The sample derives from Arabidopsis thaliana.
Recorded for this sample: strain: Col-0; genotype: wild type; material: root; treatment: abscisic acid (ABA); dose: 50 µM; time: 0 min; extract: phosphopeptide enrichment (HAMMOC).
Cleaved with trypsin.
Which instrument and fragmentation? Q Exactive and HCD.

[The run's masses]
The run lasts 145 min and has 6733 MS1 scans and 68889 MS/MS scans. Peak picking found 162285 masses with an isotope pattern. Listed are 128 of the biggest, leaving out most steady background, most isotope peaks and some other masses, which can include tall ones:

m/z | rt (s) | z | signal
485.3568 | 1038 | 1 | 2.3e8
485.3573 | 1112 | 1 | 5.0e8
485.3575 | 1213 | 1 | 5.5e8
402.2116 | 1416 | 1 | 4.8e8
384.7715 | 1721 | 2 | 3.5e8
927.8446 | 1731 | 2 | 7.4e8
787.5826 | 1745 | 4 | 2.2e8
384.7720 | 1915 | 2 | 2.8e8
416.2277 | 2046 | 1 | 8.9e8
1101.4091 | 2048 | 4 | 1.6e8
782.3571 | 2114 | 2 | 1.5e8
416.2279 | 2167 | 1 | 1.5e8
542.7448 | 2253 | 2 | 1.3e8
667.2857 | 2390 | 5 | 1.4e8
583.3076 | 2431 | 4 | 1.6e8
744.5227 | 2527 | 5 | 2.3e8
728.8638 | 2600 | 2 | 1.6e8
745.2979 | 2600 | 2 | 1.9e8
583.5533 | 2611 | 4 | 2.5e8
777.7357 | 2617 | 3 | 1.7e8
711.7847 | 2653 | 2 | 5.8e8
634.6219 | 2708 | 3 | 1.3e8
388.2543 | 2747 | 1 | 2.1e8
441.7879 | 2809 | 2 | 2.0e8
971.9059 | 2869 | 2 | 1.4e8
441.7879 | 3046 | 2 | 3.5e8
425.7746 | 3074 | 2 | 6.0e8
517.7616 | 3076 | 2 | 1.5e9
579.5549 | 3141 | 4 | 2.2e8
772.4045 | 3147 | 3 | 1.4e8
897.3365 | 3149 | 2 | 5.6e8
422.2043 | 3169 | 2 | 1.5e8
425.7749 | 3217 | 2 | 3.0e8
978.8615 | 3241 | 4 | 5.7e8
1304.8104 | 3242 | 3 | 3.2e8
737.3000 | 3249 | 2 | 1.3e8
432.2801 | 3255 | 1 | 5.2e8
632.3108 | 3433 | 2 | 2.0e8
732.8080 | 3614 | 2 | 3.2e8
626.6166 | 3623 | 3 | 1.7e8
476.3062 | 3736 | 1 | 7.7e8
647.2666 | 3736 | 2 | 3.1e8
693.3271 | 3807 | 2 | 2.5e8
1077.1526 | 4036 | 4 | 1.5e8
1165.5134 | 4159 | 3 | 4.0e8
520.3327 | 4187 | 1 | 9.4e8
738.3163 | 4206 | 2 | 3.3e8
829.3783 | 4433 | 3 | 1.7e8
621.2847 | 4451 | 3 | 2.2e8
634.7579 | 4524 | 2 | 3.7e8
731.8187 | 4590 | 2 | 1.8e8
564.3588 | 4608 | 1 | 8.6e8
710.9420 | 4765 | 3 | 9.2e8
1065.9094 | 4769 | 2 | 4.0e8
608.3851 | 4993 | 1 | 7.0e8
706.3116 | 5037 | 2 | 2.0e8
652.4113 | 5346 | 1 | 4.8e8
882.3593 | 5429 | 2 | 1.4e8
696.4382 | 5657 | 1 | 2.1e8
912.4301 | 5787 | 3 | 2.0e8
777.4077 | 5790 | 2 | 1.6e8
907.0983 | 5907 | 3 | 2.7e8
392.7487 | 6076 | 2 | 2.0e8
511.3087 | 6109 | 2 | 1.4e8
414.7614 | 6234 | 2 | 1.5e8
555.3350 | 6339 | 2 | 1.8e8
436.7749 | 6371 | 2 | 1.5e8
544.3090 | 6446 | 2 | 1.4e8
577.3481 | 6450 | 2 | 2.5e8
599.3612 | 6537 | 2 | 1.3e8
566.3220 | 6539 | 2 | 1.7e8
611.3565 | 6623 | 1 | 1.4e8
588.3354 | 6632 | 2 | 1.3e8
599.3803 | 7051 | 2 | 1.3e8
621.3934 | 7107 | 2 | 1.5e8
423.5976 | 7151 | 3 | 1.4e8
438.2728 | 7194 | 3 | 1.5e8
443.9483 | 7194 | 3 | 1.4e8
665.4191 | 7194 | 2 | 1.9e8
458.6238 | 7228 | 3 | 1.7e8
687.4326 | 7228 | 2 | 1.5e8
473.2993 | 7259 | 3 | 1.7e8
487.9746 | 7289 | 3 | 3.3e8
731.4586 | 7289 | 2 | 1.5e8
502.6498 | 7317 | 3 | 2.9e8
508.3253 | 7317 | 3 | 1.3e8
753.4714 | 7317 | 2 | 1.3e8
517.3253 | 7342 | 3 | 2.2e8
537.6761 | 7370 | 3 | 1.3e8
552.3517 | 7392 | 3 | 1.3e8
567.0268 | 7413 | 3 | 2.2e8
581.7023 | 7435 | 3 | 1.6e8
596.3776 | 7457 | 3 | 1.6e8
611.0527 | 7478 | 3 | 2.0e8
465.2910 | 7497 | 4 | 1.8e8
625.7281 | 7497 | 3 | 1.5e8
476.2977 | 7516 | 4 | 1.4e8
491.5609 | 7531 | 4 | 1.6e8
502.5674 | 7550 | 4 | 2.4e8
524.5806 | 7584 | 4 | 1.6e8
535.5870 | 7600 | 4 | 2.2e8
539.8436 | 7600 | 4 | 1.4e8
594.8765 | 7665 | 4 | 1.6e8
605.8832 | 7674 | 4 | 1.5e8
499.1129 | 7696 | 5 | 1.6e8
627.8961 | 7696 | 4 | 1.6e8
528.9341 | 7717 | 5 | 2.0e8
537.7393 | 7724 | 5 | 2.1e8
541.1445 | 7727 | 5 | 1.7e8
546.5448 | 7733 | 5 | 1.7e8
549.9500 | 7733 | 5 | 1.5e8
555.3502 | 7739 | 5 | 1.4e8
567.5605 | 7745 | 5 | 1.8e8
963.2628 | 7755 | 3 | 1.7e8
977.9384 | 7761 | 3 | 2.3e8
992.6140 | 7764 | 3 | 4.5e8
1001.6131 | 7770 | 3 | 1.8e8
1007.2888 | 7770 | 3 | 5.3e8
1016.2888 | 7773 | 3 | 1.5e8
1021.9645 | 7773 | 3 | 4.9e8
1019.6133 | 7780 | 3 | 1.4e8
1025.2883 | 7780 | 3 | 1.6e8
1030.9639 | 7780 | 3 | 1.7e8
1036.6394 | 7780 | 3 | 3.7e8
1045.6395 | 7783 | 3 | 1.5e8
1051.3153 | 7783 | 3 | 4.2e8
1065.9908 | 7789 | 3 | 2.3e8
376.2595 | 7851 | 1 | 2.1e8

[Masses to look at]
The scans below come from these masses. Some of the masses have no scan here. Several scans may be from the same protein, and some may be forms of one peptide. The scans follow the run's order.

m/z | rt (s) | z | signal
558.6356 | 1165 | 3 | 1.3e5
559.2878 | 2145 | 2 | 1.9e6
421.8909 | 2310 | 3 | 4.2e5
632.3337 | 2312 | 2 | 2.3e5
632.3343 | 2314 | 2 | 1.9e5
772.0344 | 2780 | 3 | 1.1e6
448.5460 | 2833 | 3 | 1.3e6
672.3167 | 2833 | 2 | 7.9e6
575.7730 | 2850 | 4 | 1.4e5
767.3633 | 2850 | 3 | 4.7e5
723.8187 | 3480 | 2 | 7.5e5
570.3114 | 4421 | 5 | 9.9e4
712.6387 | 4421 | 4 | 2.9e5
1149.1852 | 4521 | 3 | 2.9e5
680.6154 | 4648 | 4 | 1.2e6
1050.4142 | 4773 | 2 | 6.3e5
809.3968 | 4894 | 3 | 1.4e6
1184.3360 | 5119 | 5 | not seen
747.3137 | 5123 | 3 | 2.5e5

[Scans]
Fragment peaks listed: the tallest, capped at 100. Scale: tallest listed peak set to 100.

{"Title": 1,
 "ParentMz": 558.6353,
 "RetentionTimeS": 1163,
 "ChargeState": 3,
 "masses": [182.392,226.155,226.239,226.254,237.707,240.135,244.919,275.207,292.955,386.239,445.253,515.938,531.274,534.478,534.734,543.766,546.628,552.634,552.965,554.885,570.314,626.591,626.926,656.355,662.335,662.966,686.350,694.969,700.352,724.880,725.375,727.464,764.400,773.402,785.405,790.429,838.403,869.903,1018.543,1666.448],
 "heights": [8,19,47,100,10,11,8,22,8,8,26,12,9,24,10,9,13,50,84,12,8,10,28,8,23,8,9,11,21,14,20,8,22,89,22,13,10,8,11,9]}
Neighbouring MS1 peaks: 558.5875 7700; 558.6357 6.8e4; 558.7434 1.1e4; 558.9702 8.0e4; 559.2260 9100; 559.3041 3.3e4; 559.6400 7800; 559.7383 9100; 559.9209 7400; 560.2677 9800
Peak identities: y2+ +KK at 275.207; y5+ +EEE at 662.335; y6+ +K at 790.429; y7++ +V at 445.253; y8+ +E at 1018.543; y12++ at 724.880; y13++ +P at 773.402; y13+++ at 515.938; b2+ +KP at 226.155; b6+ at 656.355; b7+ +E at 785.405; b12++ at 700.352; b13++ +K at 764.400; y3-H2O+ at 386.239; precursor-H2O+++ at 552.634; precursor-NH3+++ at 552.965; y12++ 13C at 725.375
Shortlist:
1. KPTTEVEVKEEEKK 99%

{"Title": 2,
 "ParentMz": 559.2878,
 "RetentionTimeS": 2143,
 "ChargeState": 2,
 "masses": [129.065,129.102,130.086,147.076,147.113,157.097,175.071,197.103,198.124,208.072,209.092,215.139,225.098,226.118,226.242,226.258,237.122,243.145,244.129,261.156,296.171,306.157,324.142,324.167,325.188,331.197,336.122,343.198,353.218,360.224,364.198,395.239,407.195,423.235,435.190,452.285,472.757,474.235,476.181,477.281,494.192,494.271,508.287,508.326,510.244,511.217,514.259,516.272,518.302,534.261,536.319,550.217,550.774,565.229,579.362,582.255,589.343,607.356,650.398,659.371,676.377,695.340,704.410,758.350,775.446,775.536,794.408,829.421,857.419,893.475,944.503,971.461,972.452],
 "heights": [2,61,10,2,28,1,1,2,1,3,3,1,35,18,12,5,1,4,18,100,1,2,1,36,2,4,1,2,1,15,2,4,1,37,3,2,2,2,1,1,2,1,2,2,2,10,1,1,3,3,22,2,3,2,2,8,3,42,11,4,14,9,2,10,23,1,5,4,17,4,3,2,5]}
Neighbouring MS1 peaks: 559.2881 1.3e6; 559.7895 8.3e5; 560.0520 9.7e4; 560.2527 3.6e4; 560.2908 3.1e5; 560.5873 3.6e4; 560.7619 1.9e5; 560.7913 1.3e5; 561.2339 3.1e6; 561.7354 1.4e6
Peak identities: y1+ +K at 147.113; y2+ +N at 261.156; y3+ +V at 360.224; y4+ +C(+47.98) at 511.217; y5+ +A at 582.255; y6+ +L at 695.340; y7+ +V at 794.408; y8+ +V at 893.475; b2+ +SH at 225.098; b3+ +V at 324.167; b4+ +V at 423.235; b5+ +L at 536.319; b6+ +A at 607.356; b7+ +C(+47.98) at 758.350; b8+ +V at 857.419; b9+ +N at 971.461; y1-H2O+ at 129.102; y1-NH3+ at 130.086; y2-H2O+ at 243.145; y2-NH3+ at 244.129; y3-NH3+ at 343.198; y4-NH3+ at 494.192; y5-NH3+ at 565.229; b3-H2O+ at 306.157; b6-H2O+ at 589.343; a2+ at 197.103; a3+ at 296.171; a4+ at 395.239; a5+ at 508.326; a6+ at 579.362; a8+ at 829.421; precursor-NH3++ at 550.774; int. LAC(+47.98) at 336.122; int. VLAC(+47.98) at 435.190
Shortlist:
1. SHVVLAC(+47.98)VNK 90%

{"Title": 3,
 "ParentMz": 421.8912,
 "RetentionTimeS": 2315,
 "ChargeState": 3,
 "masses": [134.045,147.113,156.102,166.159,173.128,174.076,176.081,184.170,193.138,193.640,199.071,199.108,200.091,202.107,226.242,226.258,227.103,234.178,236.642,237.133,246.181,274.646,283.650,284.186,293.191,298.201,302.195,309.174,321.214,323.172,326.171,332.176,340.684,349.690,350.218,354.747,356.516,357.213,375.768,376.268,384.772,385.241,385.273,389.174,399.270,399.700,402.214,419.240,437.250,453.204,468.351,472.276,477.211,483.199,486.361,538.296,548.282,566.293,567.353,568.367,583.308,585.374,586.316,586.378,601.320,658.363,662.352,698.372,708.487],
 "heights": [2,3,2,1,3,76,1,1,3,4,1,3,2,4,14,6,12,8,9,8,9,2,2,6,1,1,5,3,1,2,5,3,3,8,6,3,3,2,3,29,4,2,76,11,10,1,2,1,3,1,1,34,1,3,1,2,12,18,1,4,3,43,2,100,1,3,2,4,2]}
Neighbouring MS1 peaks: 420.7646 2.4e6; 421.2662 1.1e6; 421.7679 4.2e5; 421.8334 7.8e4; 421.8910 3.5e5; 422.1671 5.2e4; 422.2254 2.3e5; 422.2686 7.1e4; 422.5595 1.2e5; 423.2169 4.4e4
Peak identities: y1+ +K at 147.113; y2+ +V at 246.181; y4+ +PE at 472.276; y4++ at 236.642; y5+ +E at 601.320; y6+ +P at 698.372; y6++ at 349.690; b2+ +VH at 237.133; b3+ +I at 350.218; b4+ +S at 437.250; b5+ +E at 566.293; b5++ at 283.650; b6++ +P at 332.176; y3-H2O+ at 357.213; y5-H2O+ at 583.308; y6-H2O++ at 340.684; b4-H2O+ at 419.240; b5-H2O+ at 548.282; b5-H2O++ at 274.646; b6-H2O++ at 323.172; a5+ at 538.296; int. PEV at 326.171
Shortlist:
1. VHISEPEPEVK 99%

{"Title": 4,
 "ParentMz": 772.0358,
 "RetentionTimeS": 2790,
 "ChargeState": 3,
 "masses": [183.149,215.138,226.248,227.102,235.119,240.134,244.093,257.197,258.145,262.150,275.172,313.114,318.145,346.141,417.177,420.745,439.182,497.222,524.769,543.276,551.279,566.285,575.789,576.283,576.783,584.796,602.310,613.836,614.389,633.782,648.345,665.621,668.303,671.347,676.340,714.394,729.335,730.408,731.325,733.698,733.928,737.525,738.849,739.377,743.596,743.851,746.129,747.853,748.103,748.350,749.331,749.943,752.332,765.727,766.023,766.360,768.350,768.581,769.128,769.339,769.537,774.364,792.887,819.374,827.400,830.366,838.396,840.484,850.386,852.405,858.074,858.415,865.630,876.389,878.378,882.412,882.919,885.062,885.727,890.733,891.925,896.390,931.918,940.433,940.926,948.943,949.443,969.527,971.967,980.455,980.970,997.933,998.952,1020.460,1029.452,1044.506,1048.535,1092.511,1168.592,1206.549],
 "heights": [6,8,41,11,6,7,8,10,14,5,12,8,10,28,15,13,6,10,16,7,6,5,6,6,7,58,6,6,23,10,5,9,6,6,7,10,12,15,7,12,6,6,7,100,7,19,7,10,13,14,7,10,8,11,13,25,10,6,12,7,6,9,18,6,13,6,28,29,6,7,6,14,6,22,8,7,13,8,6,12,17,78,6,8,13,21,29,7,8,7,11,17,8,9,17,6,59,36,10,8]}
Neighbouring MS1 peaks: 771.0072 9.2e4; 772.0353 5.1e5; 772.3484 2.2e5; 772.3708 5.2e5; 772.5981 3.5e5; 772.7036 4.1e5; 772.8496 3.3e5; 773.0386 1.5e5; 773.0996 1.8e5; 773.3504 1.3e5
Peak identities: y2+ +QK at 275.172; y4+ +FE at 551.279; y7+ +ASE at 838.396; y9+ +PI at 1048.535; y9++ at 524.769; y17++ at 1029.452; y18+++ +K at 729.335; b2+ +KK at 257.197; b5+ +DET at 602.310; b6+ +K at 730.408; b9++ +PEE at 543.276; b10++ +T(+79.97) at 633.782; b12++ +PI at 738.849; b13++ +A at 774.364; b15++ +SE at 882.412; b17++ +FE at 1020.460; y2-NH3+ at 258.145; y10-H3PO4++ at 566.285; y13-H3PO4++ at 743.851; y15-H3PO4++ at 858.415; y17-H3PO4++ at 980.455; y18-H3PO4++ at 1044.506; b10-H3PO4+ at 1168.592; b10-H3PO4++ at 584.796; precursor-H3PO4+++ at 739.377; precursor-H2O+++ at 766.023; precursor-NH3+++ at 766.360; b15++ 13C at 882.919
Shortlist:
1. KKDETKPEET(+79.97)PIASEFEQK 99%

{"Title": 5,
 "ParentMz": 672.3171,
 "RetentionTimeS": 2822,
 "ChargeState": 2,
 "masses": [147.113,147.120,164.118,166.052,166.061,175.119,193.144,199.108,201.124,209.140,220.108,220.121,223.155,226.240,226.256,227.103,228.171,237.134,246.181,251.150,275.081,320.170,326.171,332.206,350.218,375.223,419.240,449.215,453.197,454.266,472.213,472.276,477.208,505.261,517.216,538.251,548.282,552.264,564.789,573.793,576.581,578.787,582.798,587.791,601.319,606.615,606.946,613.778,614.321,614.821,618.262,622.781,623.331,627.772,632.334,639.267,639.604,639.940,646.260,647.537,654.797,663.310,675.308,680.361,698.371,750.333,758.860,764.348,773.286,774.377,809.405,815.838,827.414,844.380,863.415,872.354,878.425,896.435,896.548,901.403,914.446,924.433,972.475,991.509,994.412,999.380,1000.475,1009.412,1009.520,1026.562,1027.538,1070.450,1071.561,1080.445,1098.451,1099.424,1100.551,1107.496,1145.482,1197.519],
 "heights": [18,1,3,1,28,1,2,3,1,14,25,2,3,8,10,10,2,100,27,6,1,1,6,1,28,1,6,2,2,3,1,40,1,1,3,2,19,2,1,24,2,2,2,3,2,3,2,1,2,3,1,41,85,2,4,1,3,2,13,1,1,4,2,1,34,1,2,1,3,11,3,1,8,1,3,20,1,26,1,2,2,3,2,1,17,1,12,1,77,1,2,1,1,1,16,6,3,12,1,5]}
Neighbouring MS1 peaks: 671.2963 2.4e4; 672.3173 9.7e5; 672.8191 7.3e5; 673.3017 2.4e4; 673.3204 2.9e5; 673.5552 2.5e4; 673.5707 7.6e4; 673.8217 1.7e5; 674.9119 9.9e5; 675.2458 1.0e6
Against scan 3, the neutral mass is about 79.97 Da heavier. Recurring here: that scan's b2+, b3+, y1+, y2+, y4+, y5+ and y6+. Moved by the same mass: scan 3's b4+ to 517.216, b5+ to 646.260.
Peak identities: y1+ +K at 147.113; y2+ +V at 246.181; y3+ +E at 375.223; y4+ +P at 472.276; y5+ +E at 601.319; y6+ +P at 698.371; y7+ +E at 827.414; y8+ +S(+79.97) at 994.412; y9+ +I at 1107.496; y10++ +H at 622.781; b2+ +VH at 237.134; b3+ +I at 350.218; b4+ +S(+79.97) at 517.216; b5+ +E at 646.260; b7+ +PE at 872.354; b9+ +PE at 1098.451; b10+ +V at 1197.519; y2-H2O+ at 228.171; y4-H2O+ at 454.266; y6-H2O+ at 680.361; y7-H2O+ at 809.405; y8-H3PO4+ at 896.435; y9-H3PO4+ at 1009.520; y9-H3PO4++ at 505.261; y10-H3PO4++ at 573.793; y10-H2O++ at 613.778; b3-H2O+ at 332.206; b4-H3PO4+ at 419.240; b5-H3PO4+ at 548.282; b7-H3PO4+ at 774.377; b9-H3PO4+ at 1000.475; b9-H2O+ at 1080.445; a2+ at 209.140; a5+ at 618.262; a9+ at 1070.450; precursor-H3PO4++ at 623.331; precursor-H2O++ at 663.310; int. EP-CO at 199.108; int. HI-CO at 223.155; int. EP at 227.103; int. HI at 251.150; int. PEV at 326.171; int. EPEP at 453.197; int. PEPEV at 552.264
Shortlist:
1. VHIS(+79.97)EPEPEVK 99%

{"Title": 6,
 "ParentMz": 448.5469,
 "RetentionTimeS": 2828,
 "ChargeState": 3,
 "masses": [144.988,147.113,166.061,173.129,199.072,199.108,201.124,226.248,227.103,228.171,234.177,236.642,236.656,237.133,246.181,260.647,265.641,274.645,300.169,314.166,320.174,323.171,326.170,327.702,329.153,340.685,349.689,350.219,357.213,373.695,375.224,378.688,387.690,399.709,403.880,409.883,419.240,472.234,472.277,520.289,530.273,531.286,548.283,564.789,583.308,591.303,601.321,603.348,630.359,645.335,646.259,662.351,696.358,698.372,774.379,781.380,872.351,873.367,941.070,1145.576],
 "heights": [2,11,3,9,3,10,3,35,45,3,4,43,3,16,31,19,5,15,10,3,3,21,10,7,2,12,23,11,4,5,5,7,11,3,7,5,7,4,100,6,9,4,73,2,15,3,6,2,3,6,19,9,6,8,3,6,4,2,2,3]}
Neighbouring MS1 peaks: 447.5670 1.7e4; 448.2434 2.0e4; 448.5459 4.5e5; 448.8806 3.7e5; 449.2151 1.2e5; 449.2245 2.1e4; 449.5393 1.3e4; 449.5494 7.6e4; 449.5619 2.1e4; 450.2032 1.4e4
Same neutral mass as scan 5, at another charge and at about the same time. Shared peaks include that scan's b5+, b7+, y1+, y2+, y3+, y4+, y5+ and y6+.
Peak identities: y1+ +K at 147.113; y2+ +V at 246.181; y3+ +E at 375.224; y4+ +P at 472.277; y4++ at 236.642; y5+ +E at 601.321; y6+ +P at 698.372; y6++ at 349.689; b2+ +VH at 237.133; b3+ +I at 350.219; b5+ +S(+79.97)E at 646.259; b7+ +PE at 872.351; y2-H2O+ at 228.171; y3-H2O+ at 357.213; y5-H2O+ at 583.308; y6-H2O++ at 340.685; b4-H3PO4+ at 419.240; b5-H3PO4+ at 548.283; b5-H3PO4++ at 274.645; b6-H3PO4+ at 645.335; b6-H3PO4++ at 323.171; b7-H3PO4+ at 774.379; b7-H3PO4++ at 387.690; int. EP-CO at 199.108; int. EP at 227.103; int. PEV at 326.170
Shortlist:
1. VHIS(+79.97)EPEPEVK 99%

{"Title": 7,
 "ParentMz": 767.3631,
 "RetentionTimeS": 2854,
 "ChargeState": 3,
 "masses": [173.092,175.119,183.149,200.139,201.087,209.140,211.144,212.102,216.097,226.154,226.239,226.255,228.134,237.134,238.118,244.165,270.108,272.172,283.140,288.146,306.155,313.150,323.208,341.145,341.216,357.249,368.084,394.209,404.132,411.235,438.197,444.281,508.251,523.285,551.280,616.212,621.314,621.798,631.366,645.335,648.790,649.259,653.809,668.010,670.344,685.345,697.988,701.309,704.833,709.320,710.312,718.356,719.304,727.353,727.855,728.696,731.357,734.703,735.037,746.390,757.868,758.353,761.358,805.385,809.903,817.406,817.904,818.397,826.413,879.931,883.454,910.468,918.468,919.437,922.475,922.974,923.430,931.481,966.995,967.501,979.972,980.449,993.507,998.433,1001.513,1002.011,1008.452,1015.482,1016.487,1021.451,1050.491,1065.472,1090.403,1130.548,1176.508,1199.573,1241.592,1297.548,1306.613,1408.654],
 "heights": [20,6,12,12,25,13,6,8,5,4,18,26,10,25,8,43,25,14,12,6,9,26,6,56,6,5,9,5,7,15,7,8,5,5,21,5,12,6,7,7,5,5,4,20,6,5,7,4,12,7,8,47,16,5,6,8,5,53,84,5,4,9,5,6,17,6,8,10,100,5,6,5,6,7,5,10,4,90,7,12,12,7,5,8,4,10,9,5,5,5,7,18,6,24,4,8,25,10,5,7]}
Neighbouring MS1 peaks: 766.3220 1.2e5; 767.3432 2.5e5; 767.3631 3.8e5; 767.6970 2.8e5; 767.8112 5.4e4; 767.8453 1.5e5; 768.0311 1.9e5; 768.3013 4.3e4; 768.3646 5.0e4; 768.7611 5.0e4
Peak identities: y2+ +PK at 244.165; y3+ +I at 357.249; y5+ +HH at 631.366; y6+ +D at 746.390; y9++ +GPD at 508.251; y11+ +PE at 1241.592; y12++ +K at 685.345; y15++ +PNA at 826.413; y17++ +PI at 931.481; y18++ +A at 966.995; y19++ +S(+79.97) at 1050.491; b2+ +AE at 201.087; b3+ +S(+79.97) at 368.084; b6+ +API at 649.259; y2-H2O+ at 226.154; y15-H2O++ at 817.406; y15-NH3++ at 817.904; y17-H2O++ at 922.475; y17-NH3++ at 922.974; y19-H3PO4++ at 1001.513; b3-H3PO4+ at 270.108; b4-H3PO4+ at 341.145; b5-H3PO4+ at 438.197; b6-H3PO4+ at 551.280; b18-H3PO4++ at 923.430; b19-H3PO4++ at 979.972; a2+ at 173.092; precursor-H3PO4+++ at 734.703; precursor-H2O+++ at 761.358; int. PI-CO at 183.149; int. AK at 200.139; int. PI at 211.144; int. PN at 212.102; int. PNA at 283.140; int. PNAK at 411.235; precursor-H3PO4+++ 13C at 735.037; y18++ 13C at 967.501; y19-H3PO4++ 13C at 1002.011
Shortlist:
1. AES(+79.97)APIPNAKPEGPDDHHIPK 99%

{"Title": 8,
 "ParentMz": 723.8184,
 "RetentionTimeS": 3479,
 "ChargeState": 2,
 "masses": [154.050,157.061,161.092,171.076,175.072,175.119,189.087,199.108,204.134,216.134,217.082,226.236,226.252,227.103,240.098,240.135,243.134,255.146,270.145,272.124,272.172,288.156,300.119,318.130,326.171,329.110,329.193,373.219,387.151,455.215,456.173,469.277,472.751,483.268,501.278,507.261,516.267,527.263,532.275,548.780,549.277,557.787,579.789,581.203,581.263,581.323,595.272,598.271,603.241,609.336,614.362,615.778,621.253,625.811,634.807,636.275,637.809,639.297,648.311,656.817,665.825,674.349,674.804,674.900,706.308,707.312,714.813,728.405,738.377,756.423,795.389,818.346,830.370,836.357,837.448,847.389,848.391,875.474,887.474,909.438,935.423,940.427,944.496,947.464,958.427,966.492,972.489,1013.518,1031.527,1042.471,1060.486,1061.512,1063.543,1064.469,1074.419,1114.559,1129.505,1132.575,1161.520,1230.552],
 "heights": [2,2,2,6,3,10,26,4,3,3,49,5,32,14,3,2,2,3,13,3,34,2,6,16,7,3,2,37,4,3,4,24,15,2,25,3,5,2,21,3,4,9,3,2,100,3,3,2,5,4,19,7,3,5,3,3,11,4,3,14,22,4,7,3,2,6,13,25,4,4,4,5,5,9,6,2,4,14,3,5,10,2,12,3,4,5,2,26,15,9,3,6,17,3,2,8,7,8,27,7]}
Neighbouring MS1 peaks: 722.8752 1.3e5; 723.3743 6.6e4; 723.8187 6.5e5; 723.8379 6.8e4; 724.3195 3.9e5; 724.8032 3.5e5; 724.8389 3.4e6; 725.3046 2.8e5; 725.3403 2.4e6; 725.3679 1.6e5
Peak identities: y1+ +R at 175.119; y2+ +P at 272.172; y3+ +T at 373.219; y4+ +Q at 501.278; y5+ +L at 614.362; y6+ +N at 728.405; y7+ +F at 875.474; y8+ +S(+79.97) at 1042.471; y9+ +S at 1129.505; y10+ +T at 1230.552; y10++ at 615.778; b2+ +SE at 217.082; b3+ +T at 318.130; b9+ at 1074.419; y2-NH3+ at 255.146; y4-H2O+ at 483.268; y8-H3PO4+ at 944.496; y8-H3PO4++ at 472.751; y9-H3PO4+ at 1031.527; y9-H3PO4++ at 516.267; y10-H3PO4+ at 1132.575; b3-H2O+ at 300.119; b4-H2O+ at 387.151; b6-H3PO4+ at 621.253; a2+ at 189.087; precursor-H2O++ at 714.813; int. TP at 199.108
Shortlist:
1. SETSS(+79.97)FNLQTPR 99%

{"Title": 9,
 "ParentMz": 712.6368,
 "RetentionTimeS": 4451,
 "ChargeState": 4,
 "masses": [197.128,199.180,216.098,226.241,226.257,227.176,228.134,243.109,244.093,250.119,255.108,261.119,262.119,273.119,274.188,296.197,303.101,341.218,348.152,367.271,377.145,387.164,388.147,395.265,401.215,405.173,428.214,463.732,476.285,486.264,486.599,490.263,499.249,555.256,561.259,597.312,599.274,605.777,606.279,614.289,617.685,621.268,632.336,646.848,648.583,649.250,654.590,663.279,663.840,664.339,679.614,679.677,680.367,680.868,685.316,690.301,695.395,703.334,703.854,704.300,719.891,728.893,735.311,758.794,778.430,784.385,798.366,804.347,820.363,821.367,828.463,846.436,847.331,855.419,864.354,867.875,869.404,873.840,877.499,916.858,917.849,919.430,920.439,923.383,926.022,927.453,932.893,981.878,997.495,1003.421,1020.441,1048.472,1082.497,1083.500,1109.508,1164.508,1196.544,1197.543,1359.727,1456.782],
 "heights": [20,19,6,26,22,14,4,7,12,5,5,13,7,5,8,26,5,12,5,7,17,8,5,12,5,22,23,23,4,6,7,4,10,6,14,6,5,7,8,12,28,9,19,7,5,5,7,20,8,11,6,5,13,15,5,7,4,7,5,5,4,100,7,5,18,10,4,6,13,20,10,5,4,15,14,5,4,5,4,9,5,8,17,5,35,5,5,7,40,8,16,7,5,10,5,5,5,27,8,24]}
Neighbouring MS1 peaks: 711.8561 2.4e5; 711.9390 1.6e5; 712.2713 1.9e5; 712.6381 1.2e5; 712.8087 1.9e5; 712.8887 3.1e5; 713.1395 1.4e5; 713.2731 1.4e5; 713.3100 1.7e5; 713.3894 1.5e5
Peak identities: y12+ at 1359.727; y12++ at 680.367; y13+ +P at 1456.782; y13++ at 728.893; y13+++ at 486.264; y14++ +V at 778.430; y16++ +VV at 877.499; y17++ +P at 926.022; y17+++ at 617.685; b7+ at 685.316; b8+ +V at 784.385; b9+ +A at 855.419; b9++ at 428.214; b10++ +A at 463.732; b11+ +A at 997.495; b11++ at 499.249; b13++ +PV at 597.312; b14++ +V at 646.848; y13-H2O++ at 719.891; int. GSA at 216.098; int. PVV at 296.197; int. PVVV at 395.265; y13+++ 13C at 486.599; y12++ 13C at 680.868
Shortlist:
1. KPEDGSAVAAAPVVVPPPVEEAHPVEKK 90%

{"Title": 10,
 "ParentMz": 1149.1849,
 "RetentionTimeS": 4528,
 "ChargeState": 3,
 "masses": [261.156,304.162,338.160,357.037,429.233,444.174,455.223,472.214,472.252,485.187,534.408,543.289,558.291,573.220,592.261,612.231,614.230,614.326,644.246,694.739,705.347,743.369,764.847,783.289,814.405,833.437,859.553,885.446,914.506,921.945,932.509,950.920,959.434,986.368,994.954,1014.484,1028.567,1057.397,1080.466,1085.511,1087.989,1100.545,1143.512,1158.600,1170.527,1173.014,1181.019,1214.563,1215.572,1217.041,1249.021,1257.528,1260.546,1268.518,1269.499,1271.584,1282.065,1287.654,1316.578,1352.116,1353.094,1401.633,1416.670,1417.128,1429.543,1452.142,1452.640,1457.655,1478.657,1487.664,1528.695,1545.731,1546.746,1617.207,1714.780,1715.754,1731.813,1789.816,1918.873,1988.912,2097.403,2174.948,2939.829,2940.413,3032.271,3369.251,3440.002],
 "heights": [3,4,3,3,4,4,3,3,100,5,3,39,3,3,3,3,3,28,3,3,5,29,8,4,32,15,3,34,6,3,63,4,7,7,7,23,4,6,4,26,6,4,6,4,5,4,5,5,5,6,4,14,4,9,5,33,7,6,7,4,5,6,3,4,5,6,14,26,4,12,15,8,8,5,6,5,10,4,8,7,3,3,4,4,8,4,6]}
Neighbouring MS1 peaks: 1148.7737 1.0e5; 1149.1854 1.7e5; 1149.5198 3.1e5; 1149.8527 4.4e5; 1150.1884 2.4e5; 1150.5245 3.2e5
Peak identities: y2+ +ER at 304.162; y4+ +PA at 472.252; y5+ +A at 543.289; y6+ +A at 614.326; y7+ +E at 743.369; y8+ +A at 814.405; y9+ +A at 885.446; y10+ +E at 1014.484; y11+ +A at 1085.511; y12+ +E at 1214.563; y13+ +G at 1271.584; y15+ +GE at 1457.655; y16+ +A at 1528.695; y16++ at 764.847; y18+ +GE at 1714.780; y20++ +GE at 950.920; y25++ at 1257.528; y31++ at 1617.207; b4+ at 429.233; b6+ +FE at 705.347; b7+ +K at 833.437; b8+ +V at 932.509; b10+ +PE at 1158.600; b11+ +E at 1287.654; b12+ +E at 1416.670; b13+ +E at 1545.731; b15+ +GE at 1731.813; b17++ +GE at 959.434; b18+ +A at 1988.912; b18++ at 994.954; b20+ +GE at 2174.948; b20++ at 1087.989; b22++ +GE at 1181.019; b25++ +AEA at 1316.578; b26++ +A at 1352.116; b28++ +EA at 1452.142; b29++ +A at 1487.664; y4-NH3+ at 455.223; y25-NH3++ at 1249.021; b5-H2O+ at 558.291; b8-H2O+ at 914.506; b29-H2O++ at 1478.657; precursor-NH3+++ at 1143.512; int. PEEE at 485.187; int. PEEEE at 614.230; y12+ 13C at 1215.572; b28++ 13C at 1452.640; b13+ 13C at 1546.746
Shortlist:
1. VIDTFEKVPEEEEGEGEAGEGEAEAAEAAPAER 99%

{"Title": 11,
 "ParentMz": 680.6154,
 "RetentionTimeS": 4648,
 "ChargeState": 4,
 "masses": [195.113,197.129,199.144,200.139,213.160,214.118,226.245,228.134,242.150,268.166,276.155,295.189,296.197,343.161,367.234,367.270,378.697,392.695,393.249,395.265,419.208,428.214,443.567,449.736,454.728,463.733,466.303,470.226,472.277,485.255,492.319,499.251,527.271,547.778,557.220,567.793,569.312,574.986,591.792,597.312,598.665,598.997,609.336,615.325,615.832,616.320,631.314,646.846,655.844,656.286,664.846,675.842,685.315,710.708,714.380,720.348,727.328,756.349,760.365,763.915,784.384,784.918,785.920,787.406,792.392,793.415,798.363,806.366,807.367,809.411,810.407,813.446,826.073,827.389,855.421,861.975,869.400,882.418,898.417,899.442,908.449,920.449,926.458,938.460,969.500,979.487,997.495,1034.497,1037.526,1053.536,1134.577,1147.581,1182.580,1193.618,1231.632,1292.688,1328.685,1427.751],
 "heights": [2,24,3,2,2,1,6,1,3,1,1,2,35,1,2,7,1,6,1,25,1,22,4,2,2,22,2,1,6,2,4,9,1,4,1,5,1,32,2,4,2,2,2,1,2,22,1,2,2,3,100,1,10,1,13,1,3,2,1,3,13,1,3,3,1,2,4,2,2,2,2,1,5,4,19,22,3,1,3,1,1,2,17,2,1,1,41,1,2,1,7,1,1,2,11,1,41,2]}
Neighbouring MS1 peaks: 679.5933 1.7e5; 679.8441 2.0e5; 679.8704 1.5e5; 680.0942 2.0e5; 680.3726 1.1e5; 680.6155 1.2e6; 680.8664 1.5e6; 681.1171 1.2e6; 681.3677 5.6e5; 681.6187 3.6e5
Compared with scan 9, this peptide measures about 128.09 Da lighter. The peaks in common include that scan's b8+, b9+, b9++, b10++, b11+, b11++, b13++ and b14++. Shifted by that mass, divided by the ion's charge: scan 9's y12+ to 1231.632 (y11+ here), y12++ to 616.320 (y11++ here), y13+ to 1328.685 (y12+ here), y13++ to 664.846 (y12++ here), y13+++ to 443.567 (y12+++ here).
Peak identities: y2+ +EK at 276.155; y4+ +PV at 472.277; y5+ +H at 609.336; y7+ +EA at 809.411; y8+ +E at 938.460; y9+ +V at 1037.526; y10+ +P at 1134.577; y10++ at 567.793; y11+ +P at 1231.632; y11++ at 616.320; y12+ +P at 1328.685; y12++ at 664.846; y12+++ at 443.567; y13+ +V at 1427.751; y13++ at 714.380; y14++ +V at 763.915; y15++ +V at 813.446; y16++ +P at 861.975; y16+++ at 574.986; y17+++ +A at 598.665; b4+ at 470.226; b7+ +GSA at 685.315; b7++ at 343.161; b8+ +V at 784.384; b8++ at 392.695; b9+ +A at 855.421; b9++ at 428.214; b10+ +A at 926.458; b10++ at 463.733; b11+ +A at 997.495; b11++ at 499.251; b12++ +P at 547.778; b13+ +V at 1193.618; b13++ at 597.312; b14+ +V at 1292.688; b14++ at 646.846; y7-NH3+ at 792.392; y8-H2O+ at 920.449; y12-H2O++ at 655.844; b9-H2O++ at 419.208; b10-H2O+ at 908.449; b10-H2O++ at 454.728; b11-H2O+ at 979.487; b17-NH3++ at 784.918; a11+ at 969.500; int. PP at 195.113; int. PV at 197.129; int. VV at 199.144; int. AAA at 214.118; int. AVA at 242.150; int. APV at 268.166; int. PVV at 296.197; int. APVV at 367.234; int. VVPP at 393.249; int. PVVV at 395.265; int. PVVVP at 492.319; int. PEDGSA at 557.220; y17+++ 13C at 598.997; y7+ 13C at 810.407
Shortlist:
1. KPEDGSAVAAAPVVVPPPVEEAHPVEK 99%

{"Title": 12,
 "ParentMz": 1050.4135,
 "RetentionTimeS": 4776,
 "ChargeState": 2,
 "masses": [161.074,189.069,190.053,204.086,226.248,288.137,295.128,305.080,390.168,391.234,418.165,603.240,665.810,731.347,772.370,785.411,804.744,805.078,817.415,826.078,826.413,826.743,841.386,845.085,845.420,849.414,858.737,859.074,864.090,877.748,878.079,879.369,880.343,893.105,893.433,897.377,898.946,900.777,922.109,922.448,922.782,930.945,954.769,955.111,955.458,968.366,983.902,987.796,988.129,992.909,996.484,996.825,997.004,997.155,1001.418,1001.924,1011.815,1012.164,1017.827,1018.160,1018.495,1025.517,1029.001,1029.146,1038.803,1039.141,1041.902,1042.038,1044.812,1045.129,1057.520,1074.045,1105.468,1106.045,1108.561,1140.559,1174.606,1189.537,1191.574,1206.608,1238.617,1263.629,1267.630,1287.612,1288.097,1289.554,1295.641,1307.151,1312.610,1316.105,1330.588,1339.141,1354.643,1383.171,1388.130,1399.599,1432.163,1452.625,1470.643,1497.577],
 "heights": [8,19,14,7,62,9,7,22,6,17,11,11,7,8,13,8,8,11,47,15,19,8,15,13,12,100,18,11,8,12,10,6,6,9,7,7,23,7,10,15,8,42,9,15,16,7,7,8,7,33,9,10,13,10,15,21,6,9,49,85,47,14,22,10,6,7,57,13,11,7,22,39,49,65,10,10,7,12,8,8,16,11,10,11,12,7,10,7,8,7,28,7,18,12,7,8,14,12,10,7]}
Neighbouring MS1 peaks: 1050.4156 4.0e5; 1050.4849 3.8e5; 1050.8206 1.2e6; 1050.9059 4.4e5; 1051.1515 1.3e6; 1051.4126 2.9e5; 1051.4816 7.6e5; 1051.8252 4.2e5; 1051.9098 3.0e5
Peak identities: y3+ +PFK at 391.234; y7+ at 879.369; y9+ +PE at 1105.468; y11+ +PQ at 1330.588; y12+ +S(+79.97) at 1497.577; b1+ +(+42.01)-M(+15.99) at 190.053; b2+ +D at 305.080; b3+ +L at 418.165; b5+ +NA at 603.240; y12-H3PO4+ at 1399.599; y13-H3PO4+ at 1470.643; b8-H3PO4+ at 897.377; a3+ at 390.168; precursor-H3PO4++ at 1001.418; precursor-NH3++ at 1041.902; precursor-H3PO4++ 13C at 1001.924
Shortlist:
1. (+42.01)-M(+15.99)DLNAS(+79.97)PQPEEDDEPFK 99%

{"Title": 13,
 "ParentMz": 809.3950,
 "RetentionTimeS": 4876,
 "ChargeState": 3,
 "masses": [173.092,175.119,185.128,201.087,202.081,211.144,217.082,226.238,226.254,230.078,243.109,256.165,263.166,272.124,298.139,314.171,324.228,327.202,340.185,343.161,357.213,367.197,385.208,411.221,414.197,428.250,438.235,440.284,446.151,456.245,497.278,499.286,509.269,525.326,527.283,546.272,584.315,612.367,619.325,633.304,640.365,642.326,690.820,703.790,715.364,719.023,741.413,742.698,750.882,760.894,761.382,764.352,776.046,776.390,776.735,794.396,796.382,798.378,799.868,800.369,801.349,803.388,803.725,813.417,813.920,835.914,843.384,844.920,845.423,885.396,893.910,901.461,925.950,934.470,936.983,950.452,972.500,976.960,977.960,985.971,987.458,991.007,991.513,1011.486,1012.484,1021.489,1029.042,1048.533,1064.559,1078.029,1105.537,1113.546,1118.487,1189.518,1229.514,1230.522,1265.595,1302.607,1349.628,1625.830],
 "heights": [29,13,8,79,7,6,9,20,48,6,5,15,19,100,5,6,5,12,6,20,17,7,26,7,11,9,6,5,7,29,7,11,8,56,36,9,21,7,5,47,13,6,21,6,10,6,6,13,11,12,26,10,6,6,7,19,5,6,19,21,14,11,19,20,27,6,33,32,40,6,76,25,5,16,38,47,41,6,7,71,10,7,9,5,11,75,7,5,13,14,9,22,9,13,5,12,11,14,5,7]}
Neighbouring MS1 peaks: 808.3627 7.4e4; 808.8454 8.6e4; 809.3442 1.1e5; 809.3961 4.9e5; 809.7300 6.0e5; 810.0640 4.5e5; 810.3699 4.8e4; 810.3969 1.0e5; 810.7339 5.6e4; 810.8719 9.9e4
Peak identities: none made
Shortlist: no confident match

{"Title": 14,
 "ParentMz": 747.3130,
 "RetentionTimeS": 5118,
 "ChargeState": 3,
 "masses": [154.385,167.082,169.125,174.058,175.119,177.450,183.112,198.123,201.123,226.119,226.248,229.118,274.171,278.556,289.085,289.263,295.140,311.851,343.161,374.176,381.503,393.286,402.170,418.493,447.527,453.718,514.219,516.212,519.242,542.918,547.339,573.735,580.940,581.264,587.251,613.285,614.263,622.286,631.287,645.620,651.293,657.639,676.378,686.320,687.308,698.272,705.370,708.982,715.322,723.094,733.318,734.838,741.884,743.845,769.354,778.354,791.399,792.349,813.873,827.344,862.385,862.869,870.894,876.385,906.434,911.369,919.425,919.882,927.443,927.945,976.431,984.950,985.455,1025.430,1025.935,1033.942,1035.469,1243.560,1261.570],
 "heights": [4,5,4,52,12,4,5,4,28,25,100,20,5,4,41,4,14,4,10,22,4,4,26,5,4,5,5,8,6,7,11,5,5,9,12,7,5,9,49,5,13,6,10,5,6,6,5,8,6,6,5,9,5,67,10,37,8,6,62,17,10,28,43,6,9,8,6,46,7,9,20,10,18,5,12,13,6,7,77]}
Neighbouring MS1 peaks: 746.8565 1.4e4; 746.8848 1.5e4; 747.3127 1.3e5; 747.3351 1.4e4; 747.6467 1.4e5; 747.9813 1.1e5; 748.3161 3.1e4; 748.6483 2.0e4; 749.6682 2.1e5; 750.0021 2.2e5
Peak identities: y1+ +R at 175.119; y4+ +PFK at 547.339; y4++ at 274.171; y5+ +E at 676.378; y6+ +D at 791.399; y7+ +D at 906.434; y7++ at 453.718; y8+ +E at 1035.469; y10+ +PE at 1261.570; y10++ at 631.287; y12++ +PQ at 743.845; y13++ +S(+79.97) at 827.344; y14++ +A at 862.869; y15++ +N at 919.882; y16++ +L at 976.431; y17++ +D at 1033.942; b1+ +(+42.01)-M at 174.058; b2+ +D at 289.085; b3+ +L at 402.170; b4+ +N at 516.212; b5+ +A at 587.251; y10-H2O+ at 1243.560; y10-H2O++ at 622.286; y11-H2O++ at 686.320; y12-H2O++ at 734.838; y13-H3PO4++ at 778.354; y14-H3PO4++ at 813.873; y15-H3PO4++ at 870.894; y15-NH3++ at 911.369; y16-H3PO4++ at 927.443; y17-H3PO4++ at 984.950; y17-NH3++ at 1025.430; a3+ at 374.176; int. PQ-CO at 198.123; int. DL-CO at 201.123; int. PQ at 226.119; int. DL at 229.118; int. DLN at 343.161; y16-H3PO4++ 13C at 927.945; y17-H3PO4++ 13C at 985.455; y17-NH3++ 13C at 1025.935
Shortlist:
1. (+42.01)-MDLNAS(+79.97)PQPEEDDEPFKR 99%

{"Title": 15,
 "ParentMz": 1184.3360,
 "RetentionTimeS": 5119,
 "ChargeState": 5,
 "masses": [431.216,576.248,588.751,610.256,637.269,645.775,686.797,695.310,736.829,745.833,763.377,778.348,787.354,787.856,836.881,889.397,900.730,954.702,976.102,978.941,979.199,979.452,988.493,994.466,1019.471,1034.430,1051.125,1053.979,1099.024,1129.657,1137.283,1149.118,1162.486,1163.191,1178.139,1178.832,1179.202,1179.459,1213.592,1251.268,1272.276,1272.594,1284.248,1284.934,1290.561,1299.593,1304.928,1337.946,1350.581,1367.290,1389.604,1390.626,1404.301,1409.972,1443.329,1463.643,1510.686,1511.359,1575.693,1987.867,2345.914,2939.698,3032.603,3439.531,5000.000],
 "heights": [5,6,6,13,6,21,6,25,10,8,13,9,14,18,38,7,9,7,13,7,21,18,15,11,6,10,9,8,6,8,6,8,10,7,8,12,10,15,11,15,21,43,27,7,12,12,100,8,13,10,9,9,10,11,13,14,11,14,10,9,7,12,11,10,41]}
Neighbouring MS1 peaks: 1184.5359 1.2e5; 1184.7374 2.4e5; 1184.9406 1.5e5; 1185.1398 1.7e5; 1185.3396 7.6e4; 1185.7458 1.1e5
Peak identities: none made
Shortlist: not identified

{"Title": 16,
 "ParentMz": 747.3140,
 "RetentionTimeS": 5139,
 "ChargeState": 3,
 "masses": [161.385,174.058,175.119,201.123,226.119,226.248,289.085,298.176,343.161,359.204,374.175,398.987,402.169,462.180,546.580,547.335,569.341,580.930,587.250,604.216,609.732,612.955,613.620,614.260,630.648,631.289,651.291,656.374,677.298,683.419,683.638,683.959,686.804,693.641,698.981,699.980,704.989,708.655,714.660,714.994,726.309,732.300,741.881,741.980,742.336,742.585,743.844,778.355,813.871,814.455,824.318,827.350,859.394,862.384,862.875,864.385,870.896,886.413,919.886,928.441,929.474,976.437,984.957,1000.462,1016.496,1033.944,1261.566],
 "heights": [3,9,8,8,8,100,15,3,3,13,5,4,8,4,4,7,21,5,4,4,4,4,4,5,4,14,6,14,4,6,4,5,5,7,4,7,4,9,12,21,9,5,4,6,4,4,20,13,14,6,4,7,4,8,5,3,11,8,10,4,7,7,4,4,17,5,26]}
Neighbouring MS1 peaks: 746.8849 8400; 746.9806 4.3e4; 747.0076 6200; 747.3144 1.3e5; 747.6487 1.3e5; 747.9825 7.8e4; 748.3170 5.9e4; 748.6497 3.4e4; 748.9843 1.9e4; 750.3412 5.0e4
The same precursor as scan 14 and at about the same time. The peaks in common include scan 14's y1+, y4+, y10+, y10++, y12++, y13++, y15++ and y17++.
Peak identities: y1+ +R at 175.119; y4+ +PFK at 547.335; y10+ at 1261.566; y10++ at 631.289; y12++ +PQ at 743.844; y13++ +S(+79.97) at 827.350; y15++ +NA at 919.886; y16+++ +L at 651.291; y17++ +D at 1033.944; b1+ +(+42.01)-M at 174.058; b2+ +D at 289.085; b3+ +L at 402.169; b5+ +NA at 587.250; y11-NH3++ at 686.804; y13-H3PO4++ at 778.355; y14-H3PO4++ at 813.871; y15-H3PO4++ at 870.896; y17-H3PO4++ at 984.957; a3+ at 374.175; precursor-H3PO4+++ at 714.660; int. DLN at 343.161; precursor-H3PO4+++ 13C at 714.994
Shortlist:
1. (+42.01)-MDLNAS(+79.97)PQPEEDDEPFKR 99%

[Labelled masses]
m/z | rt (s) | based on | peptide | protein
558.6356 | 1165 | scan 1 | KPTTEVEVKEEEKK | ERD14
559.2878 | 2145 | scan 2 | SHVVLAC(+47.98)VNK | PAF1 (or a close relative)
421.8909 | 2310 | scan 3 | VHISEPEPEVK | ERD14
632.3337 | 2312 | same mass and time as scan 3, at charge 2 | VHISEPEPEVK | ERD14
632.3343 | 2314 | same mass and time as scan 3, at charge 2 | VHISEPEPEVK | ERD14
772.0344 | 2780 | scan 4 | KKDETKPEET(+79.97)PIASEFEQK | ERD14
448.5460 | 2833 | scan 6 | VHIS(+79.97)EPEPEVK | ERD14
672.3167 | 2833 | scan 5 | VHIS(+79.97)EPEPEVK | ERD14
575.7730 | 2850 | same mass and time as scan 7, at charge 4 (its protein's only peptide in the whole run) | AES(+79.97)APIPNAKPEGPDDHHIPK | MFC19.17 (rests on one peptide)
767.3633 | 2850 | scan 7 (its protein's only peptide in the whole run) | AES(+79.97)APIPNAKPEGPDDHHIPK | MFC19.17 (rests on one peptide)
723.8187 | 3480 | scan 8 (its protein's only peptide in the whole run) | SETSS(+79.97)FNLQTPR | PBL19 (rests on one peptide)
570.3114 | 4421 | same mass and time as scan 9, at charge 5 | KPEDGSAVAAAPVVVPPPVEEAHPVEKK | ERD14
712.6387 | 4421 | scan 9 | KPEDGSAVAAAPVVVPPPVEEAHPVEKK | ERD14
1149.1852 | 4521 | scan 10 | VIDTFEKVPEEEEGEGEAGEGEAEAAEAAPAER | PAF1
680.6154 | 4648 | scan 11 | KPEDGSAVAAAPVVVPPPVEEAHPVEK | ERD14
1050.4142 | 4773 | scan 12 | (+42.01)-M(+15.99)DLNAS(+79.97)PQPEEDDEPFK | mRNA guanylyltransferase (Q8GSD7)
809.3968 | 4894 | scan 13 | unknown | -
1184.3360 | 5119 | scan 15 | unknown | -
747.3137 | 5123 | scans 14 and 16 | (+42.01)-MDLNAS(+79.97)PQPEEDDEPFKR | mRNA guanylyltransferase (Q8GSD7)

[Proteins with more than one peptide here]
- Scans 1, 3, 4, 5, 6, 9 and 11: 5 peptides of Dehydrin ERD14 (ERD14, P42763). These scans cover residues 37-66, 103-116 and 131-158 of its 185 residues.
- Scans 2 and 10: 2 peptides of Proteasome subunit alpha type-1-A (PAF1, P34066). These scans cover residues 42-51 and 231-263 of its 278 residues. 1 of the peptides could also come from a close relative.
- Scans 12, 14 and 16: 2 peptides of mRNA guanylyltransferase (At5g01290, Q8GSD7). These scans cover residues 1-18 of its 657 residues.